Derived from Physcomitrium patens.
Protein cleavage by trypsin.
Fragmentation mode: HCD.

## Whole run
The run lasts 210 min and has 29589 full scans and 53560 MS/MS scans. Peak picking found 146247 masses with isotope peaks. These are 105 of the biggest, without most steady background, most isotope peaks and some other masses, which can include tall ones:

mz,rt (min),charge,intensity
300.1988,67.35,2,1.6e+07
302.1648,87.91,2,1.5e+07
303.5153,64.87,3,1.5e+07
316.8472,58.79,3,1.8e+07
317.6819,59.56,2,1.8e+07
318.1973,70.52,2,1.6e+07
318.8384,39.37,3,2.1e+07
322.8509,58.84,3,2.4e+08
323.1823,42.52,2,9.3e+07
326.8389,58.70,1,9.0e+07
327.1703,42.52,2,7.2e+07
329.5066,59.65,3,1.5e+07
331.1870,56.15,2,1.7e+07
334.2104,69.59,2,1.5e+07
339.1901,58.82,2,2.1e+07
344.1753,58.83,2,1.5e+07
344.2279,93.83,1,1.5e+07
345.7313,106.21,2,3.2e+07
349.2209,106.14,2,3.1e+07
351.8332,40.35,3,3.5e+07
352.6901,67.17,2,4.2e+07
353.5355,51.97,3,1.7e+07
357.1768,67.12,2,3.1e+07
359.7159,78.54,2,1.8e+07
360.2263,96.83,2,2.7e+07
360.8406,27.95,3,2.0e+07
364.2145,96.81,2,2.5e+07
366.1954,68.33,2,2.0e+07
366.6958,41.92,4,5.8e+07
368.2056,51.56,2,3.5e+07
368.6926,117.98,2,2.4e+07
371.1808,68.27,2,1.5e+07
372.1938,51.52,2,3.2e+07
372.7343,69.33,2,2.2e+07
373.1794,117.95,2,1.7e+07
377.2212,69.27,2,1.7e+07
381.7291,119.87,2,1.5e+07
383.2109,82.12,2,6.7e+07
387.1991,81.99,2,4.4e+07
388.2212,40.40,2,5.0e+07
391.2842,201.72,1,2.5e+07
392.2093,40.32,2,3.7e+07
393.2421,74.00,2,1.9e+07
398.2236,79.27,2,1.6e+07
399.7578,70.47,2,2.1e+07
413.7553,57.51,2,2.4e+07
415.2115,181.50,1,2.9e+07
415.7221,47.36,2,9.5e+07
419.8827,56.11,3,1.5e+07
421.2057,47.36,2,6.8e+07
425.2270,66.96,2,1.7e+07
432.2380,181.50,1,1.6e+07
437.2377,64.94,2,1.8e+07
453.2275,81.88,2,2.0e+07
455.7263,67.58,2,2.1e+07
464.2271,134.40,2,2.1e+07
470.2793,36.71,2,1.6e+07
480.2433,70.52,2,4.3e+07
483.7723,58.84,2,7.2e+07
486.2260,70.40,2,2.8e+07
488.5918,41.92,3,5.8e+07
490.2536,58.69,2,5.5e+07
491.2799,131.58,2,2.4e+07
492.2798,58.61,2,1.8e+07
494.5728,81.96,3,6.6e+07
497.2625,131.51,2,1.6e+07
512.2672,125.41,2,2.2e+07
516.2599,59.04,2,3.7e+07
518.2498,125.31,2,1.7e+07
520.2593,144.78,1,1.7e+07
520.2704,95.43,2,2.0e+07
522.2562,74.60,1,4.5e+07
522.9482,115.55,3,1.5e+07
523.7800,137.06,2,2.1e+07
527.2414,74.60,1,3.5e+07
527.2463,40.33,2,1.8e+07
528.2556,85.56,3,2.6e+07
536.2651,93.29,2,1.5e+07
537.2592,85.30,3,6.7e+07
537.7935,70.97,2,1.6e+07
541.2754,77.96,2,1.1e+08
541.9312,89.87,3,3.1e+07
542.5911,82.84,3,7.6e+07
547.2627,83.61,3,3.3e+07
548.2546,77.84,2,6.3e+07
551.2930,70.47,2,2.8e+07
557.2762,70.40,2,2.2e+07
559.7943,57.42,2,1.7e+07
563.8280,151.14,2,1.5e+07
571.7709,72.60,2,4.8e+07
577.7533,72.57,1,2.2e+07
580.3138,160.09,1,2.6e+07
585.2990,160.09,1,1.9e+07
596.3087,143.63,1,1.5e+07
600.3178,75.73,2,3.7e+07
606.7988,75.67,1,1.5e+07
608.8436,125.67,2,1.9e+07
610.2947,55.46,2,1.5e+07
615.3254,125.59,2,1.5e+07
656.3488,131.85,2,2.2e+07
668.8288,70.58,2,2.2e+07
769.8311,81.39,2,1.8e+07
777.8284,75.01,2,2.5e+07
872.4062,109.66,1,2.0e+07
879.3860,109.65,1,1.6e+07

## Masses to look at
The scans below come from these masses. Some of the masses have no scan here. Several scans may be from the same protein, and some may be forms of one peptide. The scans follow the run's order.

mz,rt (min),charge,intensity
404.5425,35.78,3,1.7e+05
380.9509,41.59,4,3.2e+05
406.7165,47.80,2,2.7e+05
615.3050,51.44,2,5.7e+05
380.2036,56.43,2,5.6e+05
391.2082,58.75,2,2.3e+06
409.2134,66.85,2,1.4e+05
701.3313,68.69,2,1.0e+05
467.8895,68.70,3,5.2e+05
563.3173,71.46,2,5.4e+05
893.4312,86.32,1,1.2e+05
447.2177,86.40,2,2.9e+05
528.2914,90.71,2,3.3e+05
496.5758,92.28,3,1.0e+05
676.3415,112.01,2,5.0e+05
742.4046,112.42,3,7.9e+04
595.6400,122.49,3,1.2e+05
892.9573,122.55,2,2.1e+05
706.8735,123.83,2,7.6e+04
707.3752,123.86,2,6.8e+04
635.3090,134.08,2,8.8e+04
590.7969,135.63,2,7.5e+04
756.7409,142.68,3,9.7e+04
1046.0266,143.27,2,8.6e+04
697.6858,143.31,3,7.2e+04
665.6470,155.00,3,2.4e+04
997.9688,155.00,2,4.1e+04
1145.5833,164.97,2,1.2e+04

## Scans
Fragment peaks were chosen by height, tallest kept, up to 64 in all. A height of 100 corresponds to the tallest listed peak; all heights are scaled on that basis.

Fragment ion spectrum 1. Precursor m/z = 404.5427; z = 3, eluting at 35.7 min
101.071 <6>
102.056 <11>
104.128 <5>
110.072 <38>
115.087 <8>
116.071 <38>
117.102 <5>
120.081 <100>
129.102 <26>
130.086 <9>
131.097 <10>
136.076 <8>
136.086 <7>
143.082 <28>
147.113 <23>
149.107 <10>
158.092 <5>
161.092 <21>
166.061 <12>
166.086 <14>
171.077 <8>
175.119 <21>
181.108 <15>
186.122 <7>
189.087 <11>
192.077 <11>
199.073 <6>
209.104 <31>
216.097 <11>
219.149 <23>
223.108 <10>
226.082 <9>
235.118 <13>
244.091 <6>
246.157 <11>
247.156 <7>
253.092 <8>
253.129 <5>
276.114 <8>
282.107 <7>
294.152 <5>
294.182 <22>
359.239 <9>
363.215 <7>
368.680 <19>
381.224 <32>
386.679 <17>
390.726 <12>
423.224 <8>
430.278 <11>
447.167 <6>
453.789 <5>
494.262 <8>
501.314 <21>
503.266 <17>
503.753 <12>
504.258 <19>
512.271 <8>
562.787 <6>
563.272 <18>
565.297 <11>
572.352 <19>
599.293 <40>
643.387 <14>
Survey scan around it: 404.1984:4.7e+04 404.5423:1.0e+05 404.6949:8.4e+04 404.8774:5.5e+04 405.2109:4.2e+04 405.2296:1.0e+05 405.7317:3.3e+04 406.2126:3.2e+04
Matches:
1) STQDHAAAAIAR	very high
Fragment ions: 101.071 is Imm-Q; 110.072 is Imm-H; 158.092 is y1-NH3; 161.092 is a2; 171.077 is b2-H2O; 175.119 is y1; 189.087 is b2; 246.157 is y2; 276.114 is b5-H2O^2; 359.239 is y3; 390.726 is y8^2; 430.278 is y4; 501.314 is y5; 503.266 is y10-H2O^2; 503.753 is y10-NH3^2; 512.271 is y10^2; 562.787 is y11^2; 572.352 is y6; 643.387 is y7

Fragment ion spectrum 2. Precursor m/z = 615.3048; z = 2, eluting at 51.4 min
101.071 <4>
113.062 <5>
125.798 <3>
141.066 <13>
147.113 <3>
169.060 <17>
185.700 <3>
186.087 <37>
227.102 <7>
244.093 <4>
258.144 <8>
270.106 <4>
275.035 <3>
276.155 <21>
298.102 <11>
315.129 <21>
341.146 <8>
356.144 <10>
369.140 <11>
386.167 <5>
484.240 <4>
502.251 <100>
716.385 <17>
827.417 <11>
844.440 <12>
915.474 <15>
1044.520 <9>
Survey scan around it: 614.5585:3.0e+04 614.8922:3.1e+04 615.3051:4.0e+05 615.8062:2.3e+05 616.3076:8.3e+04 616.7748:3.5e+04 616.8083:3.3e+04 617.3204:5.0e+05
Matches:
1) ANEAQTIPEEK	very high
Fragment ions: 101.071 is Imm-Q; 147.113 is y1; 169.060 is b2-NH3; 186.087 is b2; 227.102 is PE internal; 244.093 is NE internal; 258.144 is y2-H2O; 276.155 is y2; 298.102 is b3-NH3; 315.129 is b3; 356.144 is PEE internal; 369.140 is b4-NH3; 386.167 is b4; 484.240 is y4-H2O; 502.251 is y4; 716.385 is y6; 827.417 is y7-NH3; 844.440 is y7; 915.474 is y8; 1044.520 is y9

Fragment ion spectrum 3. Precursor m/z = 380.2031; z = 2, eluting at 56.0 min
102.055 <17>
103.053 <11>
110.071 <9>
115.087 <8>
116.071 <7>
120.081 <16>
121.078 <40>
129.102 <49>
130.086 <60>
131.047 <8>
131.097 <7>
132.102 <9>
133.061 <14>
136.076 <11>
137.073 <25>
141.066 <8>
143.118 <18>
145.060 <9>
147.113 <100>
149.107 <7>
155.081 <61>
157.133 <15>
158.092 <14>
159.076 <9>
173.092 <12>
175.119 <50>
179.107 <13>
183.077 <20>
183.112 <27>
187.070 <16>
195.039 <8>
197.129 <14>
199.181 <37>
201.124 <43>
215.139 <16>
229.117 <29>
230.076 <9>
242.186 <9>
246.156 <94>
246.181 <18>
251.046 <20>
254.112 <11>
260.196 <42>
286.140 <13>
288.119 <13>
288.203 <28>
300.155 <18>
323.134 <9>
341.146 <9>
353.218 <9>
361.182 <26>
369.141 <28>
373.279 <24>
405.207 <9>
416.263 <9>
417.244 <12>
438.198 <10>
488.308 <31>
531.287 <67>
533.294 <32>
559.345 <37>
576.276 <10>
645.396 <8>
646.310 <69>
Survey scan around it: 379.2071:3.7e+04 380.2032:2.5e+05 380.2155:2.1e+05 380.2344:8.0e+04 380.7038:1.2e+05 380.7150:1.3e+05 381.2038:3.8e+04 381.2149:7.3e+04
Matches:
1) LDGIDAR	high
Fragment ions: 158.092 is y1-NH3; 175.119 is y1; 201.124 is a2; 229.117 is b2; 246.156 is y2; 286.140 is b3; 300.155 is IDA internal; 361.182 is y3; 531.287 is y5; 646.310 is y6

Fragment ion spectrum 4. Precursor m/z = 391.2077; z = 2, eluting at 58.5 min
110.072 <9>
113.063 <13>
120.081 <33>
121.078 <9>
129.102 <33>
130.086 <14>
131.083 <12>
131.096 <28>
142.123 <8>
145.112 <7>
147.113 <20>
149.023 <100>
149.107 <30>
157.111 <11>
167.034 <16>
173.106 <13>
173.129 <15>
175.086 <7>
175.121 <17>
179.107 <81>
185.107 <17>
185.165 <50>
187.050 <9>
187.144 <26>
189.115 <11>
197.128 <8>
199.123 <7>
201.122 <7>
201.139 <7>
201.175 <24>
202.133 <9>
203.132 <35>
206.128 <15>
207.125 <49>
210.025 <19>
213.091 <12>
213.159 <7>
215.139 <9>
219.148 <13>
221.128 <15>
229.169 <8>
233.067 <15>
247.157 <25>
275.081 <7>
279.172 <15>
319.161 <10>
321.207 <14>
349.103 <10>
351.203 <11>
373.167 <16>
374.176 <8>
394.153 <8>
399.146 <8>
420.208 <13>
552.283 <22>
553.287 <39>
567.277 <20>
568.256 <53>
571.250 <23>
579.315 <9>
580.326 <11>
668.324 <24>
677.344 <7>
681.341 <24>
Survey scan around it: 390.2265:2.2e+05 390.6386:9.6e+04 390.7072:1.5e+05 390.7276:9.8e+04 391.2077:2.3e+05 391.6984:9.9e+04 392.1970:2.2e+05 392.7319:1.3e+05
Matches:
1) ITFTDGK	high
Fragment ions: 120.081 is Imm-F; 129.102 is y1-H2O; 130.086 is y1-NH3; 147.113 is y1; 187.144 is a2; 197.128 is b2-H2O; 215.139 is b2; 319.161 is y3; 420.208 is y4; 567.277 is y5; 668.324 is y6

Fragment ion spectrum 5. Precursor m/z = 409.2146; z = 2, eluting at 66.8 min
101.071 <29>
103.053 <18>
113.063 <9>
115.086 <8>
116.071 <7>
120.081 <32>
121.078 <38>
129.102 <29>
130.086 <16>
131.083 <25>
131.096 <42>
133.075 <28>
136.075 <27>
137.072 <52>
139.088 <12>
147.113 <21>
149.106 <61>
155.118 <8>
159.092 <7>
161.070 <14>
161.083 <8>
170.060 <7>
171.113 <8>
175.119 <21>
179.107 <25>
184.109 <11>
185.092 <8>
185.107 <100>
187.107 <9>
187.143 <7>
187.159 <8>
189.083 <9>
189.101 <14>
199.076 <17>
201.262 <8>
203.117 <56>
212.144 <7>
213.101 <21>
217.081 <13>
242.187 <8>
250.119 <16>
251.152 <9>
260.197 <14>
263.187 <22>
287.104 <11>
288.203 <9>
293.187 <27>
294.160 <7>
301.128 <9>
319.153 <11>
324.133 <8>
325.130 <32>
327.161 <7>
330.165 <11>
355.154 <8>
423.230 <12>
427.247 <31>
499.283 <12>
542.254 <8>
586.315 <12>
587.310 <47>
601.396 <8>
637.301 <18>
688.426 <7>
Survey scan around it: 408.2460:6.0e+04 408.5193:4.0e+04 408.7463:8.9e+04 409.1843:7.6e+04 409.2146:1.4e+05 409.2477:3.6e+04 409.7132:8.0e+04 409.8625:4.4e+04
Matches: unidentified

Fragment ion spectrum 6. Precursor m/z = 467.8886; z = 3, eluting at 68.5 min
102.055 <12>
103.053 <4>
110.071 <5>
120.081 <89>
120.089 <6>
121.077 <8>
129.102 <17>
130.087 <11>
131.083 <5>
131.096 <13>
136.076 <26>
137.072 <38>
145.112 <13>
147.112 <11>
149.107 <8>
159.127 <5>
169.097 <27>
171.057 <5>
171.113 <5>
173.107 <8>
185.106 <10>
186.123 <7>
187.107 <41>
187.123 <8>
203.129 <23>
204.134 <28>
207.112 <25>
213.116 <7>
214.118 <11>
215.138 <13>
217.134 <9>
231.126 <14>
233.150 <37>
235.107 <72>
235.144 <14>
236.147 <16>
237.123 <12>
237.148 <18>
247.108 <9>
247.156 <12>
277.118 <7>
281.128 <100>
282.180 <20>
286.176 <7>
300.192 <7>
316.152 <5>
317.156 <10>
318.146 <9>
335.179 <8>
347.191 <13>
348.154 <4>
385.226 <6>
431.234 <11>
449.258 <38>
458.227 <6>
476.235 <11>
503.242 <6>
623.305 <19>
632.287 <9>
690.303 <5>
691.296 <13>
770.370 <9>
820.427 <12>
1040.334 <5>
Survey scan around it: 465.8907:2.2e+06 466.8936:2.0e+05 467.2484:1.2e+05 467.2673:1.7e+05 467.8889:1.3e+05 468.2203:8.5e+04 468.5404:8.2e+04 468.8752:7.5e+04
Matches:
1) TKGESEFFEAEK	very high
Fragment ions: 102.055 is Imm-E; 120.081 is Imm-F; 129.102 is y1-H2O; 130.087 is y1-NH3; 147.112 is y1; 347.191 is y3; 458.227 is y4-H2O; 476.235 is y4; 503.242 is b5; 623.305 is y5; 632.287 is b6; 770.370 is y6

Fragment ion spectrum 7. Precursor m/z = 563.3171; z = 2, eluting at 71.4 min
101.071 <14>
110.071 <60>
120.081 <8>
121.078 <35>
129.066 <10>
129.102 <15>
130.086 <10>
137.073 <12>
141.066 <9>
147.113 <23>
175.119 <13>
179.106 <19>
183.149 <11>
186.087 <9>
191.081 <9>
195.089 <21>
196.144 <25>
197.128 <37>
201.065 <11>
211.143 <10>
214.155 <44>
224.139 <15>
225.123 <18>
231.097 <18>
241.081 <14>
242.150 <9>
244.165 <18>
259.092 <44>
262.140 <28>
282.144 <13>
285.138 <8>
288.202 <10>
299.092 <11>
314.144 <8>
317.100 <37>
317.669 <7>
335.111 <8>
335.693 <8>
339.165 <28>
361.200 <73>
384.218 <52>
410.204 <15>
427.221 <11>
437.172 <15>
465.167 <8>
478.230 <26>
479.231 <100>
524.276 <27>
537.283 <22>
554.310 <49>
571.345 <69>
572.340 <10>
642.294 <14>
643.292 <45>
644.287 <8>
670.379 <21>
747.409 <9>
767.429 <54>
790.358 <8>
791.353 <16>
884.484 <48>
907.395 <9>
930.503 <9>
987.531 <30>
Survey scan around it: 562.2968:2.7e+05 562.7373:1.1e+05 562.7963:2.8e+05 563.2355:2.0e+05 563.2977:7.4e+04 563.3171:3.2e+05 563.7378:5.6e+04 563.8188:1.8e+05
Matches:
1) QLGGAQPIVDK	very high
Fragment ions: 101.071 is a1; 129.102 is y1-H2O; 130.086 is y1-NH3; 147.113 is y1; 186.087 is GGA internal; 214.155 is a2; 224.139 is b2-H2O; 225.123 is b2-NH3; 242.150 is b2; 262.140 is y2; 282.144 is b3-NH3; 314.144 is GGAQ internal; 339.165 is b4-NH3; 410.204 is b5-NH3; 537.283 is b6-H2O; 554.310 is precursor-H2O^2; 571.345 is y5; 747.409 is b8-H2O; 884.484 is y9

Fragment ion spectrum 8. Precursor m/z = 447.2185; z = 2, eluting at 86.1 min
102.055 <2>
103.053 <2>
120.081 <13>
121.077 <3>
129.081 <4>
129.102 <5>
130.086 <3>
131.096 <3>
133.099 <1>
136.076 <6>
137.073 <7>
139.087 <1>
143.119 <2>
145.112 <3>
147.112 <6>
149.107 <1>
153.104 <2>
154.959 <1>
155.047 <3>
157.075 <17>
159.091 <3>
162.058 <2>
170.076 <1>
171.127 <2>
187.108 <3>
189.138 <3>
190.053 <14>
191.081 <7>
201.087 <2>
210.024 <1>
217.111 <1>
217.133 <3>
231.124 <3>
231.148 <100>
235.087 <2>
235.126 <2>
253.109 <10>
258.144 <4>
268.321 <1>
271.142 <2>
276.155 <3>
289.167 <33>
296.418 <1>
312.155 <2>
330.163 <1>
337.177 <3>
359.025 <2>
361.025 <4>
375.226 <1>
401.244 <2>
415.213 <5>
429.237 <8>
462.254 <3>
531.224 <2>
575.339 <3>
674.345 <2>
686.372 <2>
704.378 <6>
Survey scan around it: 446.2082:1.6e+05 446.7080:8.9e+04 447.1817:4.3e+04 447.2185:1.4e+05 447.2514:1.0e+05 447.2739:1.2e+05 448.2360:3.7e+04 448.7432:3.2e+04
Matches:
1) (ac)-M(ox)ELSVEK	high
Fragment ions: 102.055 is Imm-E; 129.102 is y1-H2O; 130.086 is y1-NH3; 147.112 is y1; 162.058 is a1; 190.053 is b1; 258.144 is y2-H2O; 276.155 is y2; 375.226 is y3; 462.254 is y4; 575.339 is y5; 686.372 is y6-H2O; 704.378 is y6

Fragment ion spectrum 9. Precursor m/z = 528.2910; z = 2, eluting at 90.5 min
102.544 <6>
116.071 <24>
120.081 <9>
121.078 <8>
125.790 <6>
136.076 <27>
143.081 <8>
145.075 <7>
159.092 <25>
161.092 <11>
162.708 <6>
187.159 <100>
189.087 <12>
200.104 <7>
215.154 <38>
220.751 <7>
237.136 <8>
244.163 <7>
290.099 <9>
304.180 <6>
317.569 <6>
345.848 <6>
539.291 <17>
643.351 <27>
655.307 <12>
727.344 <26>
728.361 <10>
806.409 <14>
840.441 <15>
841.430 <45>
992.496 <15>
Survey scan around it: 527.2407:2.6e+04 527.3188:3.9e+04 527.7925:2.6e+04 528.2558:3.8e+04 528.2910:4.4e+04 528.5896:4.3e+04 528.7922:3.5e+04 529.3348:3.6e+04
Matches: unknown

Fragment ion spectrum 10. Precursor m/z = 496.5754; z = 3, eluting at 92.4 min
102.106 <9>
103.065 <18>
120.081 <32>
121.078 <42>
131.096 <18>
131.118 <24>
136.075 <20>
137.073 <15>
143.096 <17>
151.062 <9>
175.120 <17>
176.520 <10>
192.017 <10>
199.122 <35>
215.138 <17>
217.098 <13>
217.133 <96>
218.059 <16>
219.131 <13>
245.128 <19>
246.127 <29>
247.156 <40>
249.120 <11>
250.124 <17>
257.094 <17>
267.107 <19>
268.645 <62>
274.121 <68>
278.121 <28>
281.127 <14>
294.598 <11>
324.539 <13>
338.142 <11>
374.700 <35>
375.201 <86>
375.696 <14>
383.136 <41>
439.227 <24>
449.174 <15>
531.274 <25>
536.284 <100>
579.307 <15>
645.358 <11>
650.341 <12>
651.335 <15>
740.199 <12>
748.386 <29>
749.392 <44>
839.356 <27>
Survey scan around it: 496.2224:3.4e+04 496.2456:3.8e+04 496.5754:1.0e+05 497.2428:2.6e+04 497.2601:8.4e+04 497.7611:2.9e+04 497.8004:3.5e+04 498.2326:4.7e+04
Matches:
1) EHAELGSDLPYTR	very high
Fragment ions: 136.075 is Imm-Y; 175.120 is y1; 267.107 is b2; 268.645 is y4^2; 338.142 is b3; 439.227 is y3; 449.174 is b4-H2O; 536.284 is y4; 839.356 is b8

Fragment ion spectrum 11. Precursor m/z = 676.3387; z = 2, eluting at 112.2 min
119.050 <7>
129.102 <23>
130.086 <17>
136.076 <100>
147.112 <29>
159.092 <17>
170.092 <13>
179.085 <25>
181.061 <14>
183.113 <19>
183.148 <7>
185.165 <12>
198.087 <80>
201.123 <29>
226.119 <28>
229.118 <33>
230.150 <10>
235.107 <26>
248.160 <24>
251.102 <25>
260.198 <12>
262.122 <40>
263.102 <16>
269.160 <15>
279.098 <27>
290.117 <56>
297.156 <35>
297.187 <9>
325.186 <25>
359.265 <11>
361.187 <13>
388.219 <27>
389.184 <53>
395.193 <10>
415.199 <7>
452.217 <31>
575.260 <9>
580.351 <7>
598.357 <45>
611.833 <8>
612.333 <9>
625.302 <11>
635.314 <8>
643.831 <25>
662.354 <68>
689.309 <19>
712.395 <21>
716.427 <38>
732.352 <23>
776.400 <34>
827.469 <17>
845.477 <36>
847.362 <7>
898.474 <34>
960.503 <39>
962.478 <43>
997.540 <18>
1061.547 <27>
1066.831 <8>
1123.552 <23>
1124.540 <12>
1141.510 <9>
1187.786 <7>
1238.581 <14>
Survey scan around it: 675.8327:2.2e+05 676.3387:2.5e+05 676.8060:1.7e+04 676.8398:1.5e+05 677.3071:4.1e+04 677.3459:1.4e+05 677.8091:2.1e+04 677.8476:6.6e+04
Matches:
1) LDYDEGTAQVLK	very high
Fragment ions: 129.102 is y1-H2O; 130.086 is y1-NH3; 136.076 is Imm-Y; 147.112 is y1; 201.123 is a2; 229.118 is b2; 260.198 is y2; 359.265 is y3; 716.427 is y7; 827.469 is y8-H2O; 845.477 is y8; 847.362 is b8-H2O; 960.503 is y9; 1123.552 is y10; 1238.581 is y11

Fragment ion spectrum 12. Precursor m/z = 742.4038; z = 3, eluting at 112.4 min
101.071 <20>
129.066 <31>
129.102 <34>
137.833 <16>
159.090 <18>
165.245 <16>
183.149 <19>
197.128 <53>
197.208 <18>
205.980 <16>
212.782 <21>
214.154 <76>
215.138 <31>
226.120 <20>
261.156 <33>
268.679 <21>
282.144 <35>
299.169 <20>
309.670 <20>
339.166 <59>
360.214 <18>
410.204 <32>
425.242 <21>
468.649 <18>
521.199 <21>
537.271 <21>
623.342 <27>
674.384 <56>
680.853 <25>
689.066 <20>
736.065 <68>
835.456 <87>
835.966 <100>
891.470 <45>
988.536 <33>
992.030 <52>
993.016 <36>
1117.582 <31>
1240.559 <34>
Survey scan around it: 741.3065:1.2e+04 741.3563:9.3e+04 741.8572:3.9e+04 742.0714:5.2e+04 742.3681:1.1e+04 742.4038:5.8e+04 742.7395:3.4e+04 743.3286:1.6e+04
Matches:
1) QLGGAQPIVDKEGSGIISAGQAK via the M+1 peak	high
Fragment ions: 101.071 is a1; 129.066 is GA internal; 129.102 is y1-H2O; 214.154 is a2; 226.120 is QP internal; 282.144 is b3-NH3; 299.169 is b3; 339.166 is b4-NH3; 410.204 is b5-NH3; 537.271 is b6-H2O; 623.342 is y13^2; 674.384 is y7; 680.853 is y14^2; 736.065 is precursor-H2O^3; 835.456 is y17^2; 988.536 is y11; 992.030 is y21^2; 1117.582 is y12

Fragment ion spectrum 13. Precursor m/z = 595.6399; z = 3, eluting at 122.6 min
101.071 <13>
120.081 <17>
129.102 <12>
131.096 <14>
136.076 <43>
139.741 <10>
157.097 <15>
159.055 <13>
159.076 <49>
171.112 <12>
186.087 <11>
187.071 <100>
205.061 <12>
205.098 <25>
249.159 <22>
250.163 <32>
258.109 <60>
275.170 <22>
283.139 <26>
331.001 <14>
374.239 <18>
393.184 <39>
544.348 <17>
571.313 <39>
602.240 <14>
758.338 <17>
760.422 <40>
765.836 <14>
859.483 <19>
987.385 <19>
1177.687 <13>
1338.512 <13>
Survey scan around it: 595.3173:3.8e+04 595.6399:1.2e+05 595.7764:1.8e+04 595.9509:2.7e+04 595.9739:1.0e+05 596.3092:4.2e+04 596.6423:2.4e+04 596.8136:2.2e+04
Matches:
1) DAAVATDPGQVTDAVVQK	high
Fragment ions: 101.071 is Imm-Q; 129.102 is y1-H2O; 159.076 is a2; 171.112 is AV internal; 186.087 is GQ internal; 187.071 is b2; 258.109 is b3; 275.170 is y2; 283.139 is PGQ internal; 374.239 is y3; 544.348 is y5; 571.313 is y11^2; 760.422 is y7; 859.483 is y8

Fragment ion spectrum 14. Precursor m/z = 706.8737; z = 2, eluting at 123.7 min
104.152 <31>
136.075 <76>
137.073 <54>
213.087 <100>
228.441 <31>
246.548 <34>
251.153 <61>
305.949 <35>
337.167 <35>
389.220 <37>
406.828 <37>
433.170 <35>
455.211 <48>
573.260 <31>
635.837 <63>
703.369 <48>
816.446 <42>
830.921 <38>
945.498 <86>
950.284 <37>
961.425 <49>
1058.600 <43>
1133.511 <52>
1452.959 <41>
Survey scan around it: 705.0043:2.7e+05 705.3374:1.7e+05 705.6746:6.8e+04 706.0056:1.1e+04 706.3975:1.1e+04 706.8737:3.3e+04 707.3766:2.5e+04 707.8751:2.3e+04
Matches:
1) AAPDLELSANLGNK	high
Fragment ions: 455.211 is PDLE internal; 635.837 is y12^2; 703.369 is y7; 816.446 is y8; 945.498 is y9; 1058.600 is y10

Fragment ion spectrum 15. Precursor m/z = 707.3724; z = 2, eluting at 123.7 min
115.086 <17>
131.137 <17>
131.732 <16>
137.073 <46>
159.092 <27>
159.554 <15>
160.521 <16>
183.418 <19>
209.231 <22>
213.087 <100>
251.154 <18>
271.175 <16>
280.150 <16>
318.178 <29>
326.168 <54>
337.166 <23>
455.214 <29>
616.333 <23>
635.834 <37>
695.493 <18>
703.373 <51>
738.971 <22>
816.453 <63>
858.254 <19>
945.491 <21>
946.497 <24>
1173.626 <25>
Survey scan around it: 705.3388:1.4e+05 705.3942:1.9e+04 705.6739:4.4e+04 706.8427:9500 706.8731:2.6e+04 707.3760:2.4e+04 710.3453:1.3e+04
Matches:
1) AAPDLELSANLGNK via the M+1 peak	very high
Fragment ions: 115.086 is a2; 318.178 is y3; 326.168 is PDL internal; 455.214 is PDLE internal; 616.333 is y6; 635.834 is y12^2; 703.373 is y7; 816.453 is y8; 945.491 is y9; 946.497 is y9 iso1; 1173.626 is y11

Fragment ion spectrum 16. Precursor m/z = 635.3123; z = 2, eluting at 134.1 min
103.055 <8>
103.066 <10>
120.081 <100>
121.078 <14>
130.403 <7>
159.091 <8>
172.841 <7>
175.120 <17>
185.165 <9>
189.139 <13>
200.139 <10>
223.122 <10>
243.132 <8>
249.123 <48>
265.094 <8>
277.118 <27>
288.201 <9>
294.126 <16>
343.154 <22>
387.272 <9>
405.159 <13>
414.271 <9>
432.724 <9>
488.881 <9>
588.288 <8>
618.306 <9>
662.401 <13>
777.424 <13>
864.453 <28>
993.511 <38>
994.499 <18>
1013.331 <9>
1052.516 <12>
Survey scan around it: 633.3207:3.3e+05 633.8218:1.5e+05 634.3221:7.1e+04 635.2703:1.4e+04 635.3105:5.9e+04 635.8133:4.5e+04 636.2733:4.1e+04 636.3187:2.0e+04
Matches:
1) FEESDFQVLR	very high
Fragment ions: 120.081 is Imm-F; 175.120 is y1; 249.123 is a2; 277.118 is b2; 288.201 is y2; 387.272 is y3; 432.724 is y7^2; 662.401 is y5; 777.424 is y6; 864.453 is y7; 993.511 is y8

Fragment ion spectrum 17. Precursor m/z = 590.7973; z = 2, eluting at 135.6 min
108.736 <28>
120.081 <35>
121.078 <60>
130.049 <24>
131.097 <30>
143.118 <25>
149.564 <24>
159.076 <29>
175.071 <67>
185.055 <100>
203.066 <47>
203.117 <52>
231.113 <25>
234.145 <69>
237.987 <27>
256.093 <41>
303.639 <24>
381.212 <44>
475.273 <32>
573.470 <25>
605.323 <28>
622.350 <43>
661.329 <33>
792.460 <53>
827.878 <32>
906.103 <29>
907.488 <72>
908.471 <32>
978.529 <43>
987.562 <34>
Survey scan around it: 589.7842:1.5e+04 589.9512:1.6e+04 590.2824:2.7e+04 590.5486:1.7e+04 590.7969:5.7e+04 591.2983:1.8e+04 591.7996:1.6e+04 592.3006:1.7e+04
Matches:
1) DSADGLQLFSK	very high
Fragment ions: 120.081 is Imm-F; 159.076 is SA internal; 175.071 is a2; 185.055 is b2-H2O; 203.066 is b2; 234.145 is y2; 256.093 is b3-H2O; 381.212 is y3; 605.323 is y5-NH3; 622.350 is y5; 792.460 is y7; 907.488 is y8; 978.529 is y9

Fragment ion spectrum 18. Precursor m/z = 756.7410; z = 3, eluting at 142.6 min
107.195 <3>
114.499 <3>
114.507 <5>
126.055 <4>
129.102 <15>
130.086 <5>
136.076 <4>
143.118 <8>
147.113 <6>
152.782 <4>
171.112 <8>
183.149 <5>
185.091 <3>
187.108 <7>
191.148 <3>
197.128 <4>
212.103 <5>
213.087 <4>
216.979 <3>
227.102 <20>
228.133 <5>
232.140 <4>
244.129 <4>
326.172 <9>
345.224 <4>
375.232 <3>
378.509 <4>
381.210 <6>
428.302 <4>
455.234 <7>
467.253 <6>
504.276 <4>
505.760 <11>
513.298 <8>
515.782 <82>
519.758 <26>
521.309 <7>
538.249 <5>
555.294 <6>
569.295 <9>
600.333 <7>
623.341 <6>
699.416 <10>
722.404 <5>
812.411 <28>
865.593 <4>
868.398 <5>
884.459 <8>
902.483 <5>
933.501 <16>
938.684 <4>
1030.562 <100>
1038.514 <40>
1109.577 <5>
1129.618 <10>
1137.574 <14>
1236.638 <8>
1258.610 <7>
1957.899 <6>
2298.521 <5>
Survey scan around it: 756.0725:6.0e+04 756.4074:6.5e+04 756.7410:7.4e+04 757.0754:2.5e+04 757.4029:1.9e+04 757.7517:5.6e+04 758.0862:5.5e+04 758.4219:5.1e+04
Matches:
1) AASVIAASAC(cam)KVVSIDGESFKR via the M+2 peak	low
Fragment ions: 212.103 is b3-H2O; 513.298 is b6; 519.758 is y9^2; 569.295 is y10^2; 1038.514 is y9; 1137.574 is y10; 1236.638 is y11

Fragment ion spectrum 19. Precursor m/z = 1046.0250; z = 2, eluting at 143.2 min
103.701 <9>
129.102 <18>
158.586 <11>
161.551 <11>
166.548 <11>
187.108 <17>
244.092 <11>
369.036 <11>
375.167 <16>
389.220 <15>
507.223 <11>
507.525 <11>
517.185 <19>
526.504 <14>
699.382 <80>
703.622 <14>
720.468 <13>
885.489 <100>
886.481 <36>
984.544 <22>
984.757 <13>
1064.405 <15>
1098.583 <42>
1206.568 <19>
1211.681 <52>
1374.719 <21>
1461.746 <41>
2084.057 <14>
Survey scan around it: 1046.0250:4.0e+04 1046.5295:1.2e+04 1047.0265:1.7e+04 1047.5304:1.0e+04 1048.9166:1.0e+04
Matches:
1) LSDDQASYINVPVGGPYKPA	high
Fragment ions: 187.108 is y2; 244.092 is DQ internal; 375.167 is GGPY internal; 389.220 is PYK internal; 885.489 is y9; 984.544 is y10; 1098.583 is y11; 1206.568 is b11; 1211.681 is y12; 1374.719 is y13; 1461.746 is y14

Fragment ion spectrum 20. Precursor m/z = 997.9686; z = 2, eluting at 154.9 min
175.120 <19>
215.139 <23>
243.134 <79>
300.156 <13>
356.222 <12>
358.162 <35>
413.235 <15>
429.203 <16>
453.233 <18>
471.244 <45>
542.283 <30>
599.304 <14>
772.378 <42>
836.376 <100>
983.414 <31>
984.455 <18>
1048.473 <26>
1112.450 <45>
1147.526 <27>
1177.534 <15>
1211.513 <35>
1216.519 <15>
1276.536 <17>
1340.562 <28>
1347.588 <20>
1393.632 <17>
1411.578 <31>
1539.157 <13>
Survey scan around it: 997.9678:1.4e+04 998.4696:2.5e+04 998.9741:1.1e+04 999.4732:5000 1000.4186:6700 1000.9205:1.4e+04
Matches:
1) LELDLAEVEM(ox)PGLM(ox)SC(cam)R	very high
Fragment ions: 175.120 is y1; 215.139 is a2; 243.134 is b2; 300.156 is DLA internal; 356.222 is b3; 358.162 is ELD internal; 413.235 is LDLA internal; 453.233 is b4-H2O; 471.244 is b4; 772.378 is y7-CH4SO; 836.376 is y7; 983.414 is y8; 1112.450 is y9; 1147.526 is y10-CH4SO; 1211.513 is y10; 1340.562 is y11; 1411.578 is y12

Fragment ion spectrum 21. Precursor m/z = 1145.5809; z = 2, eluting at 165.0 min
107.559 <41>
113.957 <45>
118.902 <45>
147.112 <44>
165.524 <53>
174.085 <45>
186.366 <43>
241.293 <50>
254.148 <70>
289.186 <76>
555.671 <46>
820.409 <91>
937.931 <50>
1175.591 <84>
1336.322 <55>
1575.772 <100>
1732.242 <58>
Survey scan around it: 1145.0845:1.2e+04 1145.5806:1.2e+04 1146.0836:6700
Matches:
1) VTALEAESEALNQLSTDDLAAK via the M+1 peak	low
Fragment ions: 147.112 is y1; 254.148 is b3-H2O; 289.186 is y3; 820.409 is y8; 1175.591 is y11; 1575.772 is y15

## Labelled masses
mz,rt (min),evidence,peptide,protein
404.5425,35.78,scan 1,STQDHAAAAIAR,Adenosylhomocysteinase (A9RPK9)
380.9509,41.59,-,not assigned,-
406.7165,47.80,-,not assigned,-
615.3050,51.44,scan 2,ANEAQTIPEEK,60S ribosomal protein L6 (A9S9Y8)
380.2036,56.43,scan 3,LDGIDAR,Ammonium transporter (A9RX74)
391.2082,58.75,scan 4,ITFTDGK,Dirigent protein (A0A2K1JFW9)
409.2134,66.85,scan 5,not assigned,-
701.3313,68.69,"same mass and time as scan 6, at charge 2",TKGESEFFEAEK,60S ribosomal protein L6 (A9S9Y8)
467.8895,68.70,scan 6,TKGESEFFEAEK,60S ribosomal protein L6 (A9S9Y8)
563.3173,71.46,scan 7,QLGGAQPIVDK,Membrane insertase YidC/Oxa/ALB C-terminal domain-containing protein (A0A2K1KX22)
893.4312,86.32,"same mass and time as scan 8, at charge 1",(ac)-M(ox)ELSVEK,Adenosylhomocysteinase (A9RPK9)
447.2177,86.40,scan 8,(ac)-M(ox)ELSVEK,Adenosylhomocysteinase (A9RPK9)
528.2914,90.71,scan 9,not assigned,-
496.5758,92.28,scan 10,EHAELGSDLPYTR,Complex III subunit VII (A9TET2)
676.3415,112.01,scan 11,LDYDEGTAQVLK,STI1 domain-containing protein (A0A2K1IUK1)
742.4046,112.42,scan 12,QLGGAQPIVDKEGSGIISAGQAK via the M+1 peak,Membrane insertase YidC/Oxa/ALB C-terminal domain-containing protein (A0A2K1KX22)
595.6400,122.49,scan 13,DAAVATDPGQVTDAVVQK,Membrane insertase YidC/Oxa/ALB C-terminal domain-containing protein (A0A2K1KX22)
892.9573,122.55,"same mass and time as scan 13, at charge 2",DAAVATDPGQVTDAVVQK,Membrane insertase YidC/Oxa/ALB C-terminal domain-containing protein (A0A2K1KX22)
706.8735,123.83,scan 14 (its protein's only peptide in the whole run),AAPDLELSANLGNK,Uncharacterized protein (A9SD20) (rests on one peptide)
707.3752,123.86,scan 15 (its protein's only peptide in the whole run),AAPDLELSANLGNK via the M+1 peak,Uncharacterized protein (A9SD20) (rests on one peptide)
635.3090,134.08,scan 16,FEESDFQVLR,V-type proton ATPase subunit H (A9RPX6)
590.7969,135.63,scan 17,DSADGLQLFSK,Dirigent protein (A0A2K1JFW9)
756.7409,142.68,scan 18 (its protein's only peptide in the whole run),AASVIAASAC(cam)KVVSIDGESFKR via the M+2 peak (uncertain),"Cyclic nucleotide-binding domain-containing protein (A0A7I4CIZ0), if the peptide is right (rests on one peptide)"
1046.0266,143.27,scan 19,LSDDQASYINVPVGGPYKPA,a variant or close relative of Adenosylhomocysteinase (A9RPK9)
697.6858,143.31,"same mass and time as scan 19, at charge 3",LSDDQASYINVPVGGPYKPA,a variant or close relative of Adenosylhomocysteinase (A9RPK9)
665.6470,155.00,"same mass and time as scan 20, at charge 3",LELDLAEVEM(ox)PGLM(ox)SC(cam)R,Adenosylhomocysteinase (A9RPK9)
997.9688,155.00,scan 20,LELDLAEVEM(ox)PGLM(ox)SC(cam)R,Adenosylhomocysteinase (A9RPK9)
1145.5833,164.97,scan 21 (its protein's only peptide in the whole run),VTALEAESEALNQLSTDDLAAK via the M+1 peak (uncertain),"Membrane-associated 30 kDa protein, chloroplastic (A0A2K1L3A5), if the peptide is right (rests on one peptide)"

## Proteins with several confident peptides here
- Scans 1, 8, 19 and 20: 4 peptides of Adenosylhomocysteinase (LOC112295965, A9RPK9) or of its close relatives.
- Scans 2 and 6: 2 peptides of 60S ribosomal protein L6 (LOC112289157, A9S9Y8). These scans cover residues 164-186 of its 228 residues.
- Scans 4 and 17: 2 peptides of Dirigent protein (LOC112291423, A0A2K1JFW9). These scans cover residues 153-170 of its 235 residues.
- Scans 7, 12 and 13: 3 peptides of Membrane insertase YidC/Oxa/ALB C-terminal domain-containing protein (LOC112280136, A0A2K1KX22). These scans cover residues 109-126 and 374-396 of its 528 residues.